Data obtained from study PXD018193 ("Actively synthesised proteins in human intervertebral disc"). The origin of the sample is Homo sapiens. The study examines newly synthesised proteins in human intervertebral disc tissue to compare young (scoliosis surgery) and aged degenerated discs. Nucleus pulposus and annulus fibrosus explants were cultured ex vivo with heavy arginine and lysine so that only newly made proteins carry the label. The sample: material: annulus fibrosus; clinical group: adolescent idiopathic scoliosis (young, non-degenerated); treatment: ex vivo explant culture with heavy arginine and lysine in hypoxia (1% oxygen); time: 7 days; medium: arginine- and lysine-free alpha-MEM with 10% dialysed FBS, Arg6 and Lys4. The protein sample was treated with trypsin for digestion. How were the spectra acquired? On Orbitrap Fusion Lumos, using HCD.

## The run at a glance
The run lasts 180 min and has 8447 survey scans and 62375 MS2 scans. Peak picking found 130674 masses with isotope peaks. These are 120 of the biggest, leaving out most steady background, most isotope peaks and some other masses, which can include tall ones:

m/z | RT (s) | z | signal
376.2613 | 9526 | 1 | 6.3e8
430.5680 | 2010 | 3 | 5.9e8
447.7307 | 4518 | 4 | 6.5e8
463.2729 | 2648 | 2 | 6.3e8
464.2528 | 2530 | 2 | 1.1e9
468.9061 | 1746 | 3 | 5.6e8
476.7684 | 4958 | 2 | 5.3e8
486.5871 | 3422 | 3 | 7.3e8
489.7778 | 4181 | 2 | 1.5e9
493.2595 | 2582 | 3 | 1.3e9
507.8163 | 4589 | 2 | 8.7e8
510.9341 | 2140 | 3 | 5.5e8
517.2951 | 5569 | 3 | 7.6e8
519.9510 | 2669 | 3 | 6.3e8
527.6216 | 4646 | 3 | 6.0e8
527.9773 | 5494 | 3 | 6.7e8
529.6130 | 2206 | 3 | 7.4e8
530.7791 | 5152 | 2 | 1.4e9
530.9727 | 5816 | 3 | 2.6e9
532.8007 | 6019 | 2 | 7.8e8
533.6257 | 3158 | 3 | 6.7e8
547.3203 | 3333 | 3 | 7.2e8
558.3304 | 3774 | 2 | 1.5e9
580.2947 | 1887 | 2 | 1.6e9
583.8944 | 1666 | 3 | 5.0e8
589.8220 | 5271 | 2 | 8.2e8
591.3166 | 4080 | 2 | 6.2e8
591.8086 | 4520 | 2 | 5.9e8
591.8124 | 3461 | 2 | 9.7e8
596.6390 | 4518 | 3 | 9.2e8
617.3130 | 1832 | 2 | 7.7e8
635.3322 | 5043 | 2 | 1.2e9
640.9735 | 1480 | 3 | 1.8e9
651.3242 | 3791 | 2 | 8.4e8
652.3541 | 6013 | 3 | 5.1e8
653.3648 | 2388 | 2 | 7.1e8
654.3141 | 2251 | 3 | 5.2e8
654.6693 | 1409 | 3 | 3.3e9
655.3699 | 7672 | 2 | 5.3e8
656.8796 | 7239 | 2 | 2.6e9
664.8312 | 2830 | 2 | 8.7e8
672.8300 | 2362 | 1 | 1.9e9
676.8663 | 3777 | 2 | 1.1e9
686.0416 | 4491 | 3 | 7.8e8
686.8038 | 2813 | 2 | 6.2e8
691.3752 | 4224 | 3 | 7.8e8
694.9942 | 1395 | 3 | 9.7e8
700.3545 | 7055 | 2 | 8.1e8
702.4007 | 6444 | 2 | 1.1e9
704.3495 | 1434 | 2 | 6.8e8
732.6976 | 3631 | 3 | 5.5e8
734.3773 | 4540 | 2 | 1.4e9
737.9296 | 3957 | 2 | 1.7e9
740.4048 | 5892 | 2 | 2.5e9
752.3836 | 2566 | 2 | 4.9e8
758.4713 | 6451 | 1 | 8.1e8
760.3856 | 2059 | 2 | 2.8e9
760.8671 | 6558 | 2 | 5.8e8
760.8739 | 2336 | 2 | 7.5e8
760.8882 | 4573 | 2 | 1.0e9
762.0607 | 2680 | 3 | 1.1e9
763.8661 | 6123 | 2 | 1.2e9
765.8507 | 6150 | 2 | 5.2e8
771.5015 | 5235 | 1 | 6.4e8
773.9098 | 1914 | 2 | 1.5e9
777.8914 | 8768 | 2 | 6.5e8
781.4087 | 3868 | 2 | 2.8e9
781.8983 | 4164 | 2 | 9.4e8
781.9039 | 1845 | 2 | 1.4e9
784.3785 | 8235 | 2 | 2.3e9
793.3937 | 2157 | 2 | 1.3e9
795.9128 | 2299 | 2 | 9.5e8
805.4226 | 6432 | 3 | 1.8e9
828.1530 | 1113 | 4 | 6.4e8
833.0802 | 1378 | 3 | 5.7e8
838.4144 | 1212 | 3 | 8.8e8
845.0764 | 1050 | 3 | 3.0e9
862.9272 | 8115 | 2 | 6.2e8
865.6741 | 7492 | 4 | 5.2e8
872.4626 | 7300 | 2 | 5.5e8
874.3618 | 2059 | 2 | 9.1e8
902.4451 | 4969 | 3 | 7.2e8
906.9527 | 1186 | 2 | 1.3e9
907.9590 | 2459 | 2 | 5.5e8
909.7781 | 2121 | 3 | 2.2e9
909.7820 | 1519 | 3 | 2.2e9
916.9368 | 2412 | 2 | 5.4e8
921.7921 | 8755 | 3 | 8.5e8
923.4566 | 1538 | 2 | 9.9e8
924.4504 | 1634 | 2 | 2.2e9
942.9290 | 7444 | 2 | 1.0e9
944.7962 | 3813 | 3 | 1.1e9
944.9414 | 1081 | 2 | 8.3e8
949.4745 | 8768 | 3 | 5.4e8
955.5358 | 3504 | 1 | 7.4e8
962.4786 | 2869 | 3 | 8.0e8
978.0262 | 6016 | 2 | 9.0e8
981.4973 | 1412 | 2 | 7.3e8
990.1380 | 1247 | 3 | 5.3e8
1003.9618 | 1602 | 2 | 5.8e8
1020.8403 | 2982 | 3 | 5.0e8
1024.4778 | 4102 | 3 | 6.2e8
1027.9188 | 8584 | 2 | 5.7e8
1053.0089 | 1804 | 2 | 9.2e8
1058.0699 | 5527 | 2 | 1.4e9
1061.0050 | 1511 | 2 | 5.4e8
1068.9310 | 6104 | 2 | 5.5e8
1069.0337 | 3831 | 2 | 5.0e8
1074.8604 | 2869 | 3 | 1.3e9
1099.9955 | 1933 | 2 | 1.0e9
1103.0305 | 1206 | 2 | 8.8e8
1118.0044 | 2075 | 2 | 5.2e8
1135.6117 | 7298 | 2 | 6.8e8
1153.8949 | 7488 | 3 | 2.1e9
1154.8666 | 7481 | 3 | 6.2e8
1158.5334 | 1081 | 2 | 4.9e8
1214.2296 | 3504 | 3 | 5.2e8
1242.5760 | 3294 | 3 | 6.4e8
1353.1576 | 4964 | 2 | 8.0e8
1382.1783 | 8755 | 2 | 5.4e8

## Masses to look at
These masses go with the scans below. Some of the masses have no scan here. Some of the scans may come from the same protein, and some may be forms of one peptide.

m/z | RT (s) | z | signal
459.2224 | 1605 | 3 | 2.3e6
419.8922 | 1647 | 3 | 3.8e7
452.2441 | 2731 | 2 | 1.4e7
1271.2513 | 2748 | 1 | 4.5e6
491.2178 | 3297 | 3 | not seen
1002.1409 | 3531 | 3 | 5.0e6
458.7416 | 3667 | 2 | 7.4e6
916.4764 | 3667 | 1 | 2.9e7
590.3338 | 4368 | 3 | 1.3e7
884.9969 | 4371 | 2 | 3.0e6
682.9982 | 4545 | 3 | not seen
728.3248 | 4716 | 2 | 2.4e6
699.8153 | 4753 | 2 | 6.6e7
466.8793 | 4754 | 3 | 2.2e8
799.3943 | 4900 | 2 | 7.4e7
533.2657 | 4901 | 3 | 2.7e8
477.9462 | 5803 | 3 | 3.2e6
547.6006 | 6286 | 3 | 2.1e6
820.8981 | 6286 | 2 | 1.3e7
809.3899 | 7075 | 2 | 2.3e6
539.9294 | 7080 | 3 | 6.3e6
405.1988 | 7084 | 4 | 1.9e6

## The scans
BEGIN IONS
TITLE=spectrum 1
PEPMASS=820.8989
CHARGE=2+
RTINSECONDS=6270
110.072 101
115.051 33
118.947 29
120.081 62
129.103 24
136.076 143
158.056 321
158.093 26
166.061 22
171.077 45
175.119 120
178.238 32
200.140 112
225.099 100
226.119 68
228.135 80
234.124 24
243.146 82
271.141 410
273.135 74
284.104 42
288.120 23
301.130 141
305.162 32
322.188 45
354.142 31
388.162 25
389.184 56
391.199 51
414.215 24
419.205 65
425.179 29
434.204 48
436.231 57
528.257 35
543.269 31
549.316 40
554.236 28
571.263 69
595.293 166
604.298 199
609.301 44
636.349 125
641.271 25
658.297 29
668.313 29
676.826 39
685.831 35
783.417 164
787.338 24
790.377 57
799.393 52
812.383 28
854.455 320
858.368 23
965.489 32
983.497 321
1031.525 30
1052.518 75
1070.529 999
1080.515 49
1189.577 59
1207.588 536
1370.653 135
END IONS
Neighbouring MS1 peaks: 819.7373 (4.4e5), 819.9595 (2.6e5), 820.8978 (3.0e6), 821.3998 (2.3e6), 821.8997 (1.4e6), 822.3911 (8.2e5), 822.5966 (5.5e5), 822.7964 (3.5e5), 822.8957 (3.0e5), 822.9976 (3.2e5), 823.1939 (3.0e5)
Peak labels:
y1	175.119
y2	322.188
y3	436.231
y4	549.316
y5	636.349
y6	783.417
y7	854.455
y8	983.497
y9	1070.529
y10	1207.588
y10^2+	604.298
y11	1370.653
y11^2+	685.831
b1	158.056
b2	271.141
b3	434.204
b4	571.263
b5	658.297
b6	787.338
y1-NH3	158.093
y2-NH3	305.162
y3-NH3	419.205
y8-H2O	965.489
y9-H2O	1052.518
y10-H2O	1189.577
y10-H2O^2+	595.293
y11-H2O^2+	676.826
b4-NH3	554.236
b5-NH3	641.271
a2	243.146
a4	543.269
p-NH3^2+	812.383
internal-IN-CO	200.140
internal-HS	225.099
internal-IN	228.135
internal-YH-CO	273.135
internal-SEA	288.120
internal-YH	301.130
internal-HSE	354.142
internal-YHS	388.162
internal-LYH	414.215
internal-HSEA	425.179
imm H	110.072
imm F	120.081
imm Y	136.076
Possible sequences:
* (+43.01)-NLYHSEAFSINFR - highly likely

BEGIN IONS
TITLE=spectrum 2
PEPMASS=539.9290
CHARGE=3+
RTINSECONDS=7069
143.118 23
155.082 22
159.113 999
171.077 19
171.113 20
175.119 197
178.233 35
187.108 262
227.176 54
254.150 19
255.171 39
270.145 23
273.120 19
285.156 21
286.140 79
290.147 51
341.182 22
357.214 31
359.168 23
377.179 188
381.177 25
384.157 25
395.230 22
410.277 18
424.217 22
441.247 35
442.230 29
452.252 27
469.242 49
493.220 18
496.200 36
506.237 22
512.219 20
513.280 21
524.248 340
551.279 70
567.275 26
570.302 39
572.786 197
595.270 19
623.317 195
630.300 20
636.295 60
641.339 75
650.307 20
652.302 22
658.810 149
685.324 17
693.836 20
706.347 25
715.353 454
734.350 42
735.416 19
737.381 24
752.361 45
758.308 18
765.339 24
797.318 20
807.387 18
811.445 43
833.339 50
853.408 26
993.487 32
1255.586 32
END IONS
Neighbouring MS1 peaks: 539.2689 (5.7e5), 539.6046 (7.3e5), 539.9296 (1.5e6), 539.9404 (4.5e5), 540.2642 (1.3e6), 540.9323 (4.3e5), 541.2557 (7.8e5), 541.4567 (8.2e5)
Peak labels:
y1	175.119
y2	290.147
y3	377.179
y4	524.248
y5	623.317
y6	752.361
y7	853.408
b2	187.108
b4	357.214
b5	496.200
b6	595.270
y2-NH3	273.120
y3-H2O	359.168
y4-H2O	506.237
y6-H2O	734.350
a2	159.113
a6	567.275
internal-LG-CO	143.118
internal-LG	171.113
Possible sequences:
* SVLGDVGITEVFSDR plus an aluminium ion in place of three protons (+23.958 Da), site not determined - highly likely

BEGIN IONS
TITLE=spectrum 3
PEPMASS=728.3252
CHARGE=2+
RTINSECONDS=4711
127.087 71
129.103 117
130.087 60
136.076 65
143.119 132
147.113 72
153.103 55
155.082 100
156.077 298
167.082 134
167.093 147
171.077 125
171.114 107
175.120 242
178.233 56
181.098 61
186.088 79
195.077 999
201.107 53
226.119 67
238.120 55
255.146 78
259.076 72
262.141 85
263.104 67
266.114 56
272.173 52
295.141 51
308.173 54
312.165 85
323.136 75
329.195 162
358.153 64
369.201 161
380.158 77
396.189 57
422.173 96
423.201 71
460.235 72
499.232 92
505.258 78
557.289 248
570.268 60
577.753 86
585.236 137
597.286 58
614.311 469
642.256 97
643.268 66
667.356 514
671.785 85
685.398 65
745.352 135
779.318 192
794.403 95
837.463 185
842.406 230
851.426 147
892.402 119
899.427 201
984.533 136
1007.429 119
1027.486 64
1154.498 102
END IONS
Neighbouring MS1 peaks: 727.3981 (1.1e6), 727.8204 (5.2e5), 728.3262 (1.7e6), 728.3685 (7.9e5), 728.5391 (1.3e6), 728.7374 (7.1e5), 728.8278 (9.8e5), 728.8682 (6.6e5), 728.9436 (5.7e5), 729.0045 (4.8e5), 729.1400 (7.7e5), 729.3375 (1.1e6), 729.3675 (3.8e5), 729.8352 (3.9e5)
Peak labels:
y1	147.113
y2	262.141
y3	422.173
y4	585.236
y5	779.318
y6	892.402
y7	1007.429
y8	1154.498
y8^2+	577.753
y9^2+	643.268
y10^2+	671.785
b2	171.114
y1-H2O	129.103
y1-NH3	130.087
b2-H2O	153.103
a2	143.119
imm Y	136.076
Possible sequences:
* LGMFDLH(+57.02)YC(+57.02)DK - more likely than not

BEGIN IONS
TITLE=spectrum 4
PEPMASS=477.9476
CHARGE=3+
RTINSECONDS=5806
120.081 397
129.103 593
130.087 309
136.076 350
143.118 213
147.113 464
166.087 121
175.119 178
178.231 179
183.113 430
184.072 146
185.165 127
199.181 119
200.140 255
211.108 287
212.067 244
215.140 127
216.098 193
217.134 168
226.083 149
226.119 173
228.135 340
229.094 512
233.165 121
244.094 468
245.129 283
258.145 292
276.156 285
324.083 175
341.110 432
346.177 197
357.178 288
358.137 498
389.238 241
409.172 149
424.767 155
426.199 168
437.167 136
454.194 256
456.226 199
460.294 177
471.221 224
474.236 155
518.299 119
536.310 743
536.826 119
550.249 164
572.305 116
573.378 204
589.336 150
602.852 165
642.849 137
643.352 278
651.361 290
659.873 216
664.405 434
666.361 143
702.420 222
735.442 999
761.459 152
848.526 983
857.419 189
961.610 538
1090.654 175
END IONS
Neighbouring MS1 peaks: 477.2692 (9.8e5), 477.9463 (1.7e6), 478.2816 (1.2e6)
Peak labels:
y1	147.113
y2	276.156
y3	389.238
y4	536.310
y5	664.405
y6	735.442
y7	848.526
y7^2+	424.767
y8	961.610
y9	1090.654
y10^2+	602.852
y11^2+	659.873
b2	228.135
b4	471.221
y1-H2O	129.103
y1-NH3	130.087
y2-H2O	258.145
y4-H2O	518.299
y9-H2O^2+	536.826
y11-NH3^2+	651.361
b2-NH3	211.108
b4-NH3	454.194
a2	200.140
internal-NE-CO	216.098
internal-NE-H2O	226.083
internal-NN	229.094
internal-NE	244.094
internal-NEL	357.178
internal-NNE	358.137
internal-LAKF	460.294
imm F	120.081
Possible sequences:
* LNNELLAKFLEK - almost certain

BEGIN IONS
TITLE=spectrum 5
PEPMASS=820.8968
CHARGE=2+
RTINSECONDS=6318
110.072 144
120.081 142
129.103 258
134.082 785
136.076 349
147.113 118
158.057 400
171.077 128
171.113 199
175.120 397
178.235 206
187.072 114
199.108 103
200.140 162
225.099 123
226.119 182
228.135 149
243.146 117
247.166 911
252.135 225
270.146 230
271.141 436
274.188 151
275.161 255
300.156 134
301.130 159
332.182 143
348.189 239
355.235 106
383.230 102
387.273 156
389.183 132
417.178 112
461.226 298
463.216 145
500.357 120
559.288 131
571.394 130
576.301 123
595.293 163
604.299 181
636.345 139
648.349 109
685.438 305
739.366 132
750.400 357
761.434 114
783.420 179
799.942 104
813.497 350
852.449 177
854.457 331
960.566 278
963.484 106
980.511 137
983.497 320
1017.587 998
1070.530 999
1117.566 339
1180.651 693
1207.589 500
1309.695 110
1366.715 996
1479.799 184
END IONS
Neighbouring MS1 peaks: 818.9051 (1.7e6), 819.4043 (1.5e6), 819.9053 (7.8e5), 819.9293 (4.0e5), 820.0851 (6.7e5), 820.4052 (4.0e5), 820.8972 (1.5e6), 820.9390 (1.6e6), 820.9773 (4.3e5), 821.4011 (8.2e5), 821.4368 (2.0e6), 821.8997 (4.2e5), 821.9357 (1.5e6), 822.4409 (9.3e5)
Same precursor as scan 1. Recurring here: scan 1's y1, y5, y6, y7, y8, y9, y10 and y10^2+.
Peak labels:
y1	175.120
y5	636.345
y6	783.420
y7	854.457
y8	983.497
y9	1070.530
y10	1207.589
y10^2+	604.299
b1	158.057
b2	271.141
y10-H2O^2+	595.293
b3-NH3	417.178
a2	243.146
imm H	110.072
imm F	120.081
imm Y	136.076
Possible sequences:
* (+43.01)-NLYHSEAFSINFR - highly likely

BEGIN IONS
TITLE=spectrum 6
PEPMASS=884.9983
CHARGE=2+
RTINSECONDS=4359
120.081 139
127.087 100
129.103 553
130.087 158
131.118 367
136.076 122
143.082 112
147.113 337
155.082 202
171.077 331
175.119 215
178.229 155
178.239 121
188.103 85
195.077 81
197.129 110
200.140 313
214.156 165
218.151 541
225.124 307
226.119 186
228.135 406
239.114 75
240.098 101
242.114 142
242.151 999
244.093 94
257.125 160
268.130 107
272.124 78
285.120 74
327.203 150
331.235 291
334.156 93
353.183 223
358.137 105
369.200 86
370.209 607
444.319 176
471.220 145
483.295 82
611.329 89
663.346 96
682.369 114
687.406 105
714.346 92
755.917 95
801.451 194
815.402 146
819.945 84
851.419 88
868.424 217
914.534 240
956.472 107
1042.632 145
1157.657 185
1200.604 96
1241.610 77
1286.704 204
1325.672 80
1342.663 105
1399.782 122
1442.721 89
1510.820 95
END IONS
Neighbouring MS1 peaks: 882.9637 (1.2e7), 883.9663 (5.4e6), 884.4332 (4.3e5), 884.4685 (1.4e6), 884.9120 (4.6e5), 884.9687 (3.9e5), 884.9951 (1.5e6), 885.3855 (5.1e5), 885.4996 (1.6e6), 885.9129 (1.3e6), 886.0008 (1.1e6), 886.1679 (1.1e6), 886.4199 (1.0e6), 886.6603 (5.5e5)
Peak labels:
y1	147.113
y2	218.151
y3	331.235
y4	444.319
y6	687.406
y7	801.451
y8	914.534
y9	1042.632
y10	1157.657
y11	1286.704
y12	1399.782
b2	242.151
b3	370.209
b4	483.295
b11	1325.672
b11^2+	663.346
y1-H2O	129.103
y1-NH3	130.087
y2-H2O	200.140
y13-NH3	1510.820
y13-NH3^2+	755.917
y14-NH3^2+	819.945
b2-NH3	225.124
b3-NH3	353.183
a2	214.156
internal-LN	228.135
internal-NE	244.093
internal-QQ	257.125
internal-NNE	358.137
internal-LNNE	471.220
Possible sequences:
* LQQLEDKLNNELLAK - almost certain

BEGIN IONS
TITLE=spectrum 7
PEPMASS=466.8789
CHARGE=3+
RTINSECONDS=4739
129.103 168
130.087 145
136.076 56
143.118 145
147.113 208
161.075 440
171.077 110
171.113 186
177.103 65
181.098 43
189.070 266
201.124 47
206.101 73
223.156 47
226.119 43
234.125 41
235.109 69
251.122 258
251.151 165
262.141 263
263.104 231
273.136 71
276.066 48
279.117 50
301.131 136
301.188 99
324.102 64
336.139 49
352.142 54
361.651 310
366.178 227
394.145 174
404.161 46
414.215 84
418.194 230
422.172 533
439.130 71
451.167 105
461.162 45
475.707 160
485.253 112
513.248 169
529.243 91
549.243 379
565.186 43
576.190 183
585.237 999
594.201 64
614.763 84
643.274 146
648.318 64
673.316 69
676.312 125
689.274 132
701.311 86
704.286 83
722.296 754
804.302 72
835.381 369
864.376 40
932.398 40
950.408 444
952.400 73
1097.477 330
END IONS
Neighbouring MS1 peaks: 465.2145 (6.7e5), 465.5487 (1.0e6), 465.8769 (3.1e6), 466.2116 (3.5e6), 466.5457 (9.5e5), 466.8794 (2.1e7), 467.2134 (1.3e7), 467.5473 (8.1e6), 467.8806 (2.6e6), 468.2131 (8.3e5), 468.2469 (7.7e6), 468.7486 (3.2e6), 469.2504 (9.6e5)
Peak labels:
y1	147.113
y2	262.141
y3	422.172
y4	585.237
y5	722.296
y5^2+	361.651
y6	835.381
y6^2+	418.194
y7	950.408
y7^2+	475.707
y8	1097.477
y8^2+	549.243
y9^2+	614.763
y10^2+	643.274
b2	171.113
y1-H2O	129.103
y1-NH3	130.087
y3-H2O	404.161
y5-H2O	704.286
y7-H2O	932.398
a2	143.118
internal-GM-CO	161.075
internal-GM	189.070
internal-LH-CO	223.156
internal-FD-CO	235.109
internal-MF-CO	251.122
internal-LH	251.151
internal-FD	263.104
internal-HY-CO	273.136
internal-C(+57.02)D	276.066
internal-MF	279.117
internal-HY	301.131
internal-YC(+57.02)	324.102
internal-GMF	336.139
internal-DLH	366.178
internal-MFD	394.145
internal-LHY	414.215
internal-YC(+57.02)D	439.130
internal-GMFD	451.167
internal-HYC(+57.02)	461.162
internal-FDLH	513.248
internal-DLHY	529.243
internal-HYC(+57.02)D	576.190
imm Y	136.076
Possible sequences:
* LGMFDLHYC(+57.02)DK - almost certain

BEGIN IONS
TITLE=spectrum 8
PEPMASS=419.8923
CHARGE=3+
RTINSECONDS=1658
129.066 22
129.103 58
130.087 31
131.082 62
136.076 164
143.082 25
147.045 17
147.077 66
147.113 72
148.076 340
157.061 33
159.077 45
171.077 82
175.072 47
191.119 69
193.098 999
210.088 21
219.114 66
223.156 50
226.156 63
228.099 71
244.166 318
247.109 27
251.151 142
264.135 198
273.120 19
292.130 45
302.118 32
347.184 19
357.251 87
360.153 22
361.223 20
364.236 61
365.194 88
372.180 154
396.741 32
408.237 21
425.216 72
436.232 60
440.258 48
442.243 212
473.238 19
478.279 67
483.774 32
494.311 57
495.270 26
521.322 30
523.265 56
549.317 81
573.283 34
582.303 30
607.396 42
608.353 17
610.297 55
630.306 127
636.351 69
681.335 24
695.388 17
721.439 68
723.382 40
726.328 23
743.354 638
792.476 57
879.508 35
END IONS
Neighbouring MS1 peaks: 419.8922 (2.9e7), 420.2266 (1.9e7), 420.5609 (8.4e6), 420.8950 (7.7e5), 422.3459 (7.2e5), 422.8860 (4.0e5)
Peak labels:
y1	147.113
y2	244.166
y3	357.251
y4	494.311
y5	607.396
y6	721.439
y6^2+	361.223
y7	792.476
y7^2+	396.741
y8	879.508
y8^2+	440.258
y9^2+	483.774
b2	292.130
y1-H2O	129.103
y1-NH3	130.087
y2-H2O	226.156
a1	193.098
a2	264.135
internal-AS-CO	131.082
internal-SS-CO	147.077
internal-SS-H2O	157.061
internal-AS	159.077
internal-SS	175.072
internal-LH-CO	223.156
internal-LH	251.151
internal-SAN	273.120
internal-SSAN	360.153
internal-LHL	364.236
internal-NLH	365.194
internal-ANLH	436.232
internal-NLHL	478.279
imm Y	136.076
Possible sequences:
* (+57.02)-YASSANLHLPK - more likely than not

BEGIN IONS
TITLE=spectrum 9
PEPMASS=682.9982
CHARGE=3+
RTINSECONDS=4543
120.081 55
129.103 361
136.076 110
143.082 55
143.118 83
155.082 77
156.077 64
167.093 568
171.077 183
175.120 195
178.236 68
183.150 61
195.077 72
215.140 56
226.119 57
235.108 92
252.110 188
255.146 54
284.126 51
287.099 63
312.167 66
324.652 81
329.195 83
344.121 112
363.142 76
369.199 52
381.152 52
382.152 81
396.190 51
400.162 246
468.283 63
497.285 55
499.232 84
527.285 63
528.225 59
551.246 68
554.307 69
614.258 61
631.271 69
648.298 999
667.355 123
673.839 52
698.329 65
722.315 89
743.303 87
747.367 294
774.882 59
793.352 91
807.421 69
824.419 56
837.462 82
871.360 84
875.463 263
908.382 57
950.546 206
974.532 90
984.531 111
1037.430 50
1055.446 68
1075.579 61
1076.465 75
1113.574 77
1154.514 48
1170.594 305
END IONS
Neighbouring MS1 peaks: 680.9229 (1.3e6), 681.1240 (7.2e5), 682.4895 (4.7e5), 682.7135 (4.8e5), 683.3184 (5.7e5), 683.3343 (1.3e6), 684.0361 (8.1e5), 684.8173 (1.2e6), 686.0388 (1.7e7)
Peak labels:
y1	175.120
y4	551.246
y5	648.298
y5^2+	324.652
y6	747.367
y7	875.463
y8	974.532
y9	1075.579
y13^2+	774.882
y14^2+	824.419
b3	400.162
b4	499.232
b5	614.258
b6	743.303
b7	871.360
y5-NH3	631.271
b3-H2O	382.152
b9-H2O	1055.446
b9-H2O^2+	528.225
b10-H2O	1154.514
a2	235.108
imm F	120.081
Possible sequences:
* DFHVDEQTTVKVPMMNR - almost certain

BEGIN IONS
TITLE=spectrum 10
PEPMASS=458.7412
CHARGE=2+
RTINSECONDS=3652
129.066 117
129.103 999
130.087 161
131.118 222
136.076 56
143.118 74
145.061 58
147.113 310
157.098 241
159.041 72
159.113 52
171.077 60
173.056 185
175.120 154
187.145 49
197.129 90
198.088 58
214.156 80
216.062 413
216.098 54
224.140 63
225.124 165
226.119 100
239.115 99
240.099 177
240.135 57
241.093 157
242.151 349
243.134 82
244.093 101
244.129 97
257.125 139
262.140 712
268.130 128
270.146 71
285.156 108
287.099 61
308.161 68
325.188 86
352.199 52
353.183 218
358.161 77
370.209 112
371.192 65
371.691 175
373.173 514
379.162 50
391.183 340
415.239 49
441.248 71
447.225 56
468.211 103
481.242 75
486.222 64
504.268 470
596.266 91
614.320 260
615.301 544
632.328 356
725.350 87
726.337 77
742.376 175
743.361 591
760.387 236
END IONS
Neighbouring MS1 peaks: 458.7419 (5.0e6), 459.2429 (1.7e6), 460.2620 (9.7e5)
Peak labels:
y1	147.113
y2	262.140
y3	391.183
y4	504.268
y5	632.328
y6	760.387
b1	157.098
b2	285.156
y1-NH3	130.087
y2-H2O	244.129
y3-H2O	373.173
y5-H2O	614.320
y5-NH3	615.301
y6-H2O	742.376
y6-NH3	743.361
y6-H2O^2+	371.691
b2-NH3	268.130
a1	129.103
internal-QL-CO	214.156
internal-LE-H2O	225.124
internal-QL	242.151
internal-LE	243.134
internal-QQ	257.125
internal-QLE-H2O	353.183
internal-LED	358.161
internal-QQL	370.209
internal-QLE	371.192
internal-QLED	486.222
Possible sequences:
* (+43.01)-LQQLEDK - highly likely

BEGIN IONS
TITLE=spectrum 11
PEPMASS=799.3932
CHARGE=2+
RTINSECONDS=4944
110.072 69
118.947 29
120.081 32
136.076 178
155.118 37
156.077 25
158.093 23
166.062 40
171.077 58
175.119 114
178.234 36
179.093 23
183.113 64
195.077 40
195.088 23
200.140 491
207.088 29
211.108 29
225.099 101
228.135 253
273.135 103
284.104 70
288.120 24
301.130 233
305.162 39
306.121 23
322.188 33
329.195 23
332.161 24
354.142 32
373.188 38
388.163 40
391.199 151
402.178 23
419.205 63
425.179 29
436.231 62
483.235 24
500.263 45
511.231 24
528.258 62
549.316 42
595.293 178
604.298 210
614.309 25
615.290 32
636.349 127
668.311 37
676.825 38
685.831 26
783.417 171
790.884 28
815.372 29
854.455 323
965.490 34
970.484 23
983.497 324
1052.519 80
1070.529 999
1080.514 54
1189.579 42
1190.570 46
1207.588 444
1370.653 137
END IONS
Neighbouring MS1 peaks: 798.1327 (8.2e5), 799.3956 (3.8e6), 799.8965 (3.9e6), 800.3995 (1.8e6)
Against scan 5, the neutral mass is about 43.01 Da lighter. The peaks in common include that scan's y1, y5, y6, y7, y8, y9, y10 and y10^2+. Moved by the same mass: that scan's b2 to 228.135.
Peak labels:
y1	175.119
y2	322.188
y3	436.231
y4	549.316
y5	636.349
y6	783.417
y7	854.455
y8	983.497
y9	1070.529
y10	1207.588
y10^2+	604.298
y11	1370.653
y11^2+	685.831
b2	228.135
b3	391.199
b4	528.258
b5	615.290
b7	815.372
y1-NH3	158.093
y2-NH3	305.162
y3-NH3	419.205
y8-H2O	965.490
y9-H2O	1052.519
y10-H2O	1189.579
y10-NH3	1190.570
y10-H2O^2+	595.293
y11-H2O^2+	676.825
b2-NH3	211.108
b3-H2O	373.188
b4-NH3	511.231
a2	200.140
a4	500.263
p-NH3^2+	790.884
internal-HS-H2O	207.088
internal-HS	225.099
internal-YH-CO	273.135
internal-SEA	288.120
internal-YH	301.130
internal-HSE	354.142
internal-YHS	388.163
internal-HSEA	425.179
imm H	110.072
imm F	120.081
imm Y	136.076
Possible sequences:
* NLYHSEAFSINFR - almost certain

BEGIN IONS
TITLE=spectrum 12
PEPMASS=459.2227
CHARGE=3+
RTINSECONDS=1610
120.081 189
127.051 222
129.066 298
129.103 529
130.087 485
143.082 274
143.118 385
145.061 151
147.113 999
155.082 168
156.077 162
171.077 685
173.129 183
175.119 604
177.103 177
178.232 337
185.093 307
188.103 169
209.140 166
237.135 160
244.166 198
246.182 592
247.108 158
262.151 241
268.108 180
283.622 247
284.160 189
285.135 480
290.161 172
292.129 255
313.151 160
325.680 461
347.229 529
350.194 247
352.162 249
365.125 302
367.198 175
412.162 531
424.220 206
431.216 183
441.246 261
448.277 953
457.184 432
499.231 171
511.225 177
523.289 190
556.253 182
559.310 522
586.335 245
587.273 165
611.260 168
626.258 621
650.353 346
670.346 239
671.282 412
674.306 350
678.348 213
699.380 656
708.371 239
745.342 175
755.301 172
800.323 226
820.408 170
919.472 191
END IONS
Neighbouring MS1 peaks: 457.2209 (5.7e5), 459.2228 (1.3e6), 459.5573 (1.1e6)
Peak labels:
y1	147.113
y2	246.182
y3	347.229
y4	448.277
y7	820.408
y8	919.472
b3	457.184
b4	556.253
b5	671.282
b6	800.323
y1-H2O	129.103
y1-NH3	130.087
y5-NH3	559.310
a1	145.061
a2	292.129
internal-HVD	352.162
internal-FHVD	499.231
imm F	120.081
Possible sequences:
* (+57.02)-DFHVDEQTTVK - about even
* DFH(+57.02)VDEQTTVK - less likely

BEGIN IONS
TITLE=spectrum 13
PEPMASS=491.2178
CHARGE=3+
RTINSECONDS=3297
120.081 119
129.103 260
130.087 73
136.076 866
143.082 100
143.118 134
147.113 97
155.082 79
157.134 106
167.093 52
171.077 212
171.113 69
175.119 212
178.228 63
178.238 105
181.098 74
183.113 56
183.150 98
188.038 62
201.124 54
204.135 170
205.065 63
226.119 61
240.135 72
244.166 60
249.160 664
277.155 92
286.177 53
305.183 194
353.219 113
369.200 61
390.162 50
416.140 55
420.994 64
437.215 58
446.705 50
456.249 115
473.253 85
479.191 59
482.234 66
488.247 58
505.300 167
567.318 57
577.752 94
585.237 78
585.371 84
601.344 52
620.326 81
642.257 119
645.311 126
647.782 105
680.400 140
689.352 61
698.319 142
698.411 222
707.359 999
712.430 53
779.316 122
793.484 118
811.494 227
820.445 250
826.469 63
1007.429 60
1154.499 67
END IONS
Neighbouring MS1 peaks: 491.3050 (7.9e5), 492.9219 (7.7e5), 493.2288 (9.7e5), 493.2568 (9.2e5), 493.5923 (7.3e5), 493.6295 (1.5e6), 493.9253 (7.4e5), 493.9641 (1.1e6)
Peak labels:
y1	147.113
y3	479.191
y4	642.257
y5	779.316
y5^2+	390.162
y6^2+	446.705
y7	1007.429
y8	1154.499
y8^2+	577.752
b2	171.113
y1-H2O	129.103
y1-NH3	130.087
a2	143.118
imm F	120.081
imm Y	136.076
Possible sequences:
* LGM(+15.99)FDLHYC(+57.02)D(+57.02)K - about even
* LGM(+15.99)FDLH(+57.02)YC(+57.02)DK - less likely

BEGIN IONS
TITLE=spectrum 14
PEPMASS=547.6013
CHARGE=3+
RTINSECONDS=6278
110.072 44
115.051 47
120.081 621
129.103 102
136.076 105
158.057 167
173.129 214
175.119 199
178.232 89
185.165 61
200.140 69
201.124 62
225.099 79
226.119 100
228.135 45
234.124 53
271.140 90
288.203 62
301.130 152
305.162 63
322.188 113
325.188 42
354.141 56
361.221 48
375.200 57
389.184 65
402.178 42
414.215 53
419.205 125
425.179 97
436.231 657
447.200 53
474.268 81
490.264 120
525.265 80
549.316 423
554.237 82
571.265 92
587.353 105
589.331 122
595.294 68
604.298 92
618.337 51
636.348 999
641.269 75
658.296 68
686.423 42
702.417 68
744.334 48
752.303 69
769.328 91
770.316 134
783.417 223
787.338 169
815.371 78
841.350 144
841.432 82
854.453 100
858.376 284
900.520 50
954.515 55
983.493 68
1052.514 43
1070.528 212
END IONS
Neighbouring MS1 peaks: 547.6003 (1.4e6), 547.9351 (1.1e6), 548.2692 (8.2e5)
Same neutral mass as scan 1, in a different charge state and at about the same time. The peaks in common include scan 1's y3, y4, y5, y6, y7, y8, y9 and y10^2+.
Peak labels:
y1	175.119
y2	322.188
y3	436.231
y4	549.316
y5	636.348
y6	783.417
y7	854.453
y8	983.493
y9	1070.528
y10^2+	604.298
b1	158.057
b2	271.140
b4	571.265
b5	658.296
b6	787.338
b7	858.376
y2-NH3	305.162
y3-NH3	419.205
y5-H2O	618.337
y9-H2O	1052.514
y10-H2O^2+	595.294
b4-NH3	554.237
b5-NH3	641.269
b6-H2O	769.328
b6-NH3	770.316
b7-NH3	841.350
internal-SI-CO	173.129
internal-IN-CO	200.140
internal-SI	201.124
internal-HS	225.099
internal-IN	228.135
internal-YH	301.130
internal-HSE	354.141
internal-LYH	414.215
internal-HSEA	425.179
imm H	110.072
imm F	120.081
imm Y	136.076
Possible sequences:
* (+43.01)-NLYHSEAFSINFR - highly likely

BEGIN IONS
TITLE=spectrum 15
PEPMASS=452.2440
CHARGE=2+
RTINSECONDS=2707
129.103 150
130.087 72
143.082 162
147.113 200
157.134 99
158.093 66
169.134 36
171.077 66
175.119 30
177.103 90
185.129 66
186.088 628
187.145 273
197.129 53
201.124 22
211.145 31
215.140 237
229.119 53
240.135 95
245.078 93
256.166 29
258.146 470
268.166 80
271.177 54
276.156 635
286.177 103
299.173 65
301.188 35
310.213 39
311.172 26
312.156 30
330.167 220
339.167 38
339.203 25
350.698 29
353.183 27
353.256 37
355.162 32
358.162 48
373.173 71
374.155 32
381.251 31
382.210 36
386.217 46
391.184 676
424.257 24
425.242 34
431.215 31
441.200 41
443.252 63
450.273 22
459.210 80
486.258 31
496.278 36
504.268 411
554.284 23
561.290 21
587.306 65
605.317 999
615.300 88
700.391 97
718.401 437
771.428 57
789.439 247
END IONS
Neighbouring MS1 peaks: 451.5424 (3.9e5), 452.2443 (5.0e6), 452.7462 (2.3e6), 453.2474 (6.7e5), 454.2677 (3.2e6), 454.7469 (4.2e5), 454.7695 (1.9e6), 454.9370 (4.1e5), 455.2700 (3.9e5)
Peak labels:
y1	147.113
y2	276.156
y3	391.184
y4	504.268
y5	605.317
y6	718.401
y7	789.439
b2	186.088
b3	299.173
y1-H2O	129.103
y1-NH3	130.087
y2-H2O	258.146
y3-H2O	373.173
y3-NH3	374.155
y4-H2O	486.258
y5-H2O	587.306
y6-H2O	700.391
y6-H2O^2+	350.698
y7-H2O	771.428
y7-H2O^2+	386.217
b4-H2O	382.210
a2	158.093
a3	271.177
internal-AL-CO	157.134
internal-AL	185.129
internal-LT-CO	187.145
internal-LT-H2O	197.129
internal-ID-CO	201.124
internal-LT	215.140
internal-ID	229.119
internal-DE	245.078
internal-ALT-H2O	268.166
internal-ALT	286.177
internal-TID-H2O	312.156
internal-TID	330.167
internal-IDE	358.162
internal-LTID	443.252
internal-TIDE	459.210
Possible sequences:
* (+43.01)-AALTIDEK - highly likely

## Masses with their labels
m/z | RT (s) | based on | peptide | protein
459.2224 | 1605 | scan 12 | (+57.02)-DFHVDEQTTVK (only a guess) | SERPINA1 of Bos taurus, a contaminant, if the peptide is right
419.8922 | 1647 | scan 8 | (+57.02)-YASSANLHLPK (uncertain) | SERPINA1 of Bos taurus, a contaminant, if the peptide is right
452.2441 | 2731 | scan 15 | (+43.01)-AALTIDEK | SERPINA1 of Bos taurus, a contaminant
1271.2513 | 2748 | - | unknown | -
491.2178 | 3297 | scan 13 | LGM(+15.99)FDLHYC(+57.02)D(+57.02)K (only a guess) | SERPINA1 of Bos taurus, a contaminant, if the peptide is right
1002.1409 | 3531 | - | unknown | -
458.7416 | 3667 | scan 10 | (+43.01)-LQQLEDK | SERPINA1 of Bos taurus, a contaminant
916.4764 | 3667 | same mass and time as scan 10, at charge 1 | (+43.01)-LQQLEDK | SERPINA1 of Bos taurus, a contaminant
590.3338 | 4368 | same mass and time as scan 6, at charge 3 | LQQLEDKLNNELLAK | SERPINA1 of Bos taurus, a contaminant
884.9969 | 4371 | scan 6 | LQQLEDKLNNELLAK | SERPINA1 of Bos taurus, a contaminant
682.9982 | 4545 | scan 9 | DFHVDEQTTVKVPMMNR | SERPINA1 of Bos taurus, a contaminant
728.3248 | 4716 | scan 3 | LGMFDLH(+57.02)YC(+57.02)DK (uncertain) | SERPINA1 of Bos taurus, a contaminant, if the peptide is right
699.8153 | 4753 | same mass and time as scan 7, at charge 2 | LGMFDLHYC(+57.02)DK | SERPINA1 of Bos taurus, a contaminant
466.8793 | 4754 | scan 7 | LGMFDLHYC(+57.02)DK | SERPINA1 of Bos taurus, a contaminant
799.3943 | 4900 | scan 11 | NLYHSEAFSINFR | SERPINA1 of Bos taurus, a contaminant
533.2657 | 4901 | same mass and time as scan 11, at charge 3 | NLYHSEAFSINFR | SERPINA1 of Bos taurus, a contaminant
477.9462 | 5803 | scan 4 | LNNELLAKFLEK | SERPINA1 of Bos taurus, a contaminant
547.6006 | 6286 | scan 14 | (+43.01)-NLYHSEAFSINFR | SERPINA1 of Bos taurus, a contaminant
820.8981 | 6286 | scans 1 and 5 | (+43.01)-NLYHSEAFSINFR | SERPINA1 of Bos taurus, a contaminant
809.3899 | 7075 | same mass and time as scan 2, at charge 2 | SVLGDVGITEVFSDR and an aluminium ion in place of three protons (+23.958 Da), position not fixed by the fragments | SERPINA1 of Bos taurus, a contaminant
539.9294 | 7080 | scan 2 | SVLGDVGITEVFSDR + an aluminium ion in place of three protons (+23.958 Da) (site open) | SERPINA1 of Bos taurus, a contaminant
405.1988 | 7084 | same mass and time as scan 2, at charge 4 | SVLGDVGITEVFSDR, carrying an aluminium ion in place of three protons (+23.958 Da) at an undetermined site | SERPINA1 of Bos taurus, a contaminant

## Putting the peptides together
- Scans 1, 2, 4, 5, 6, 7, 9, 10, 11, 14 and 15: 8 peptides of Alpha-1-antiproteinase (SERPINA1, P34955, Bos taurus), a common contaminant. These scans cover residues 158-170, 229-256, 282-300, 323-337 and 358-365 of its 416 residues. Scans 3, 8, 12 and 13 may belong here too.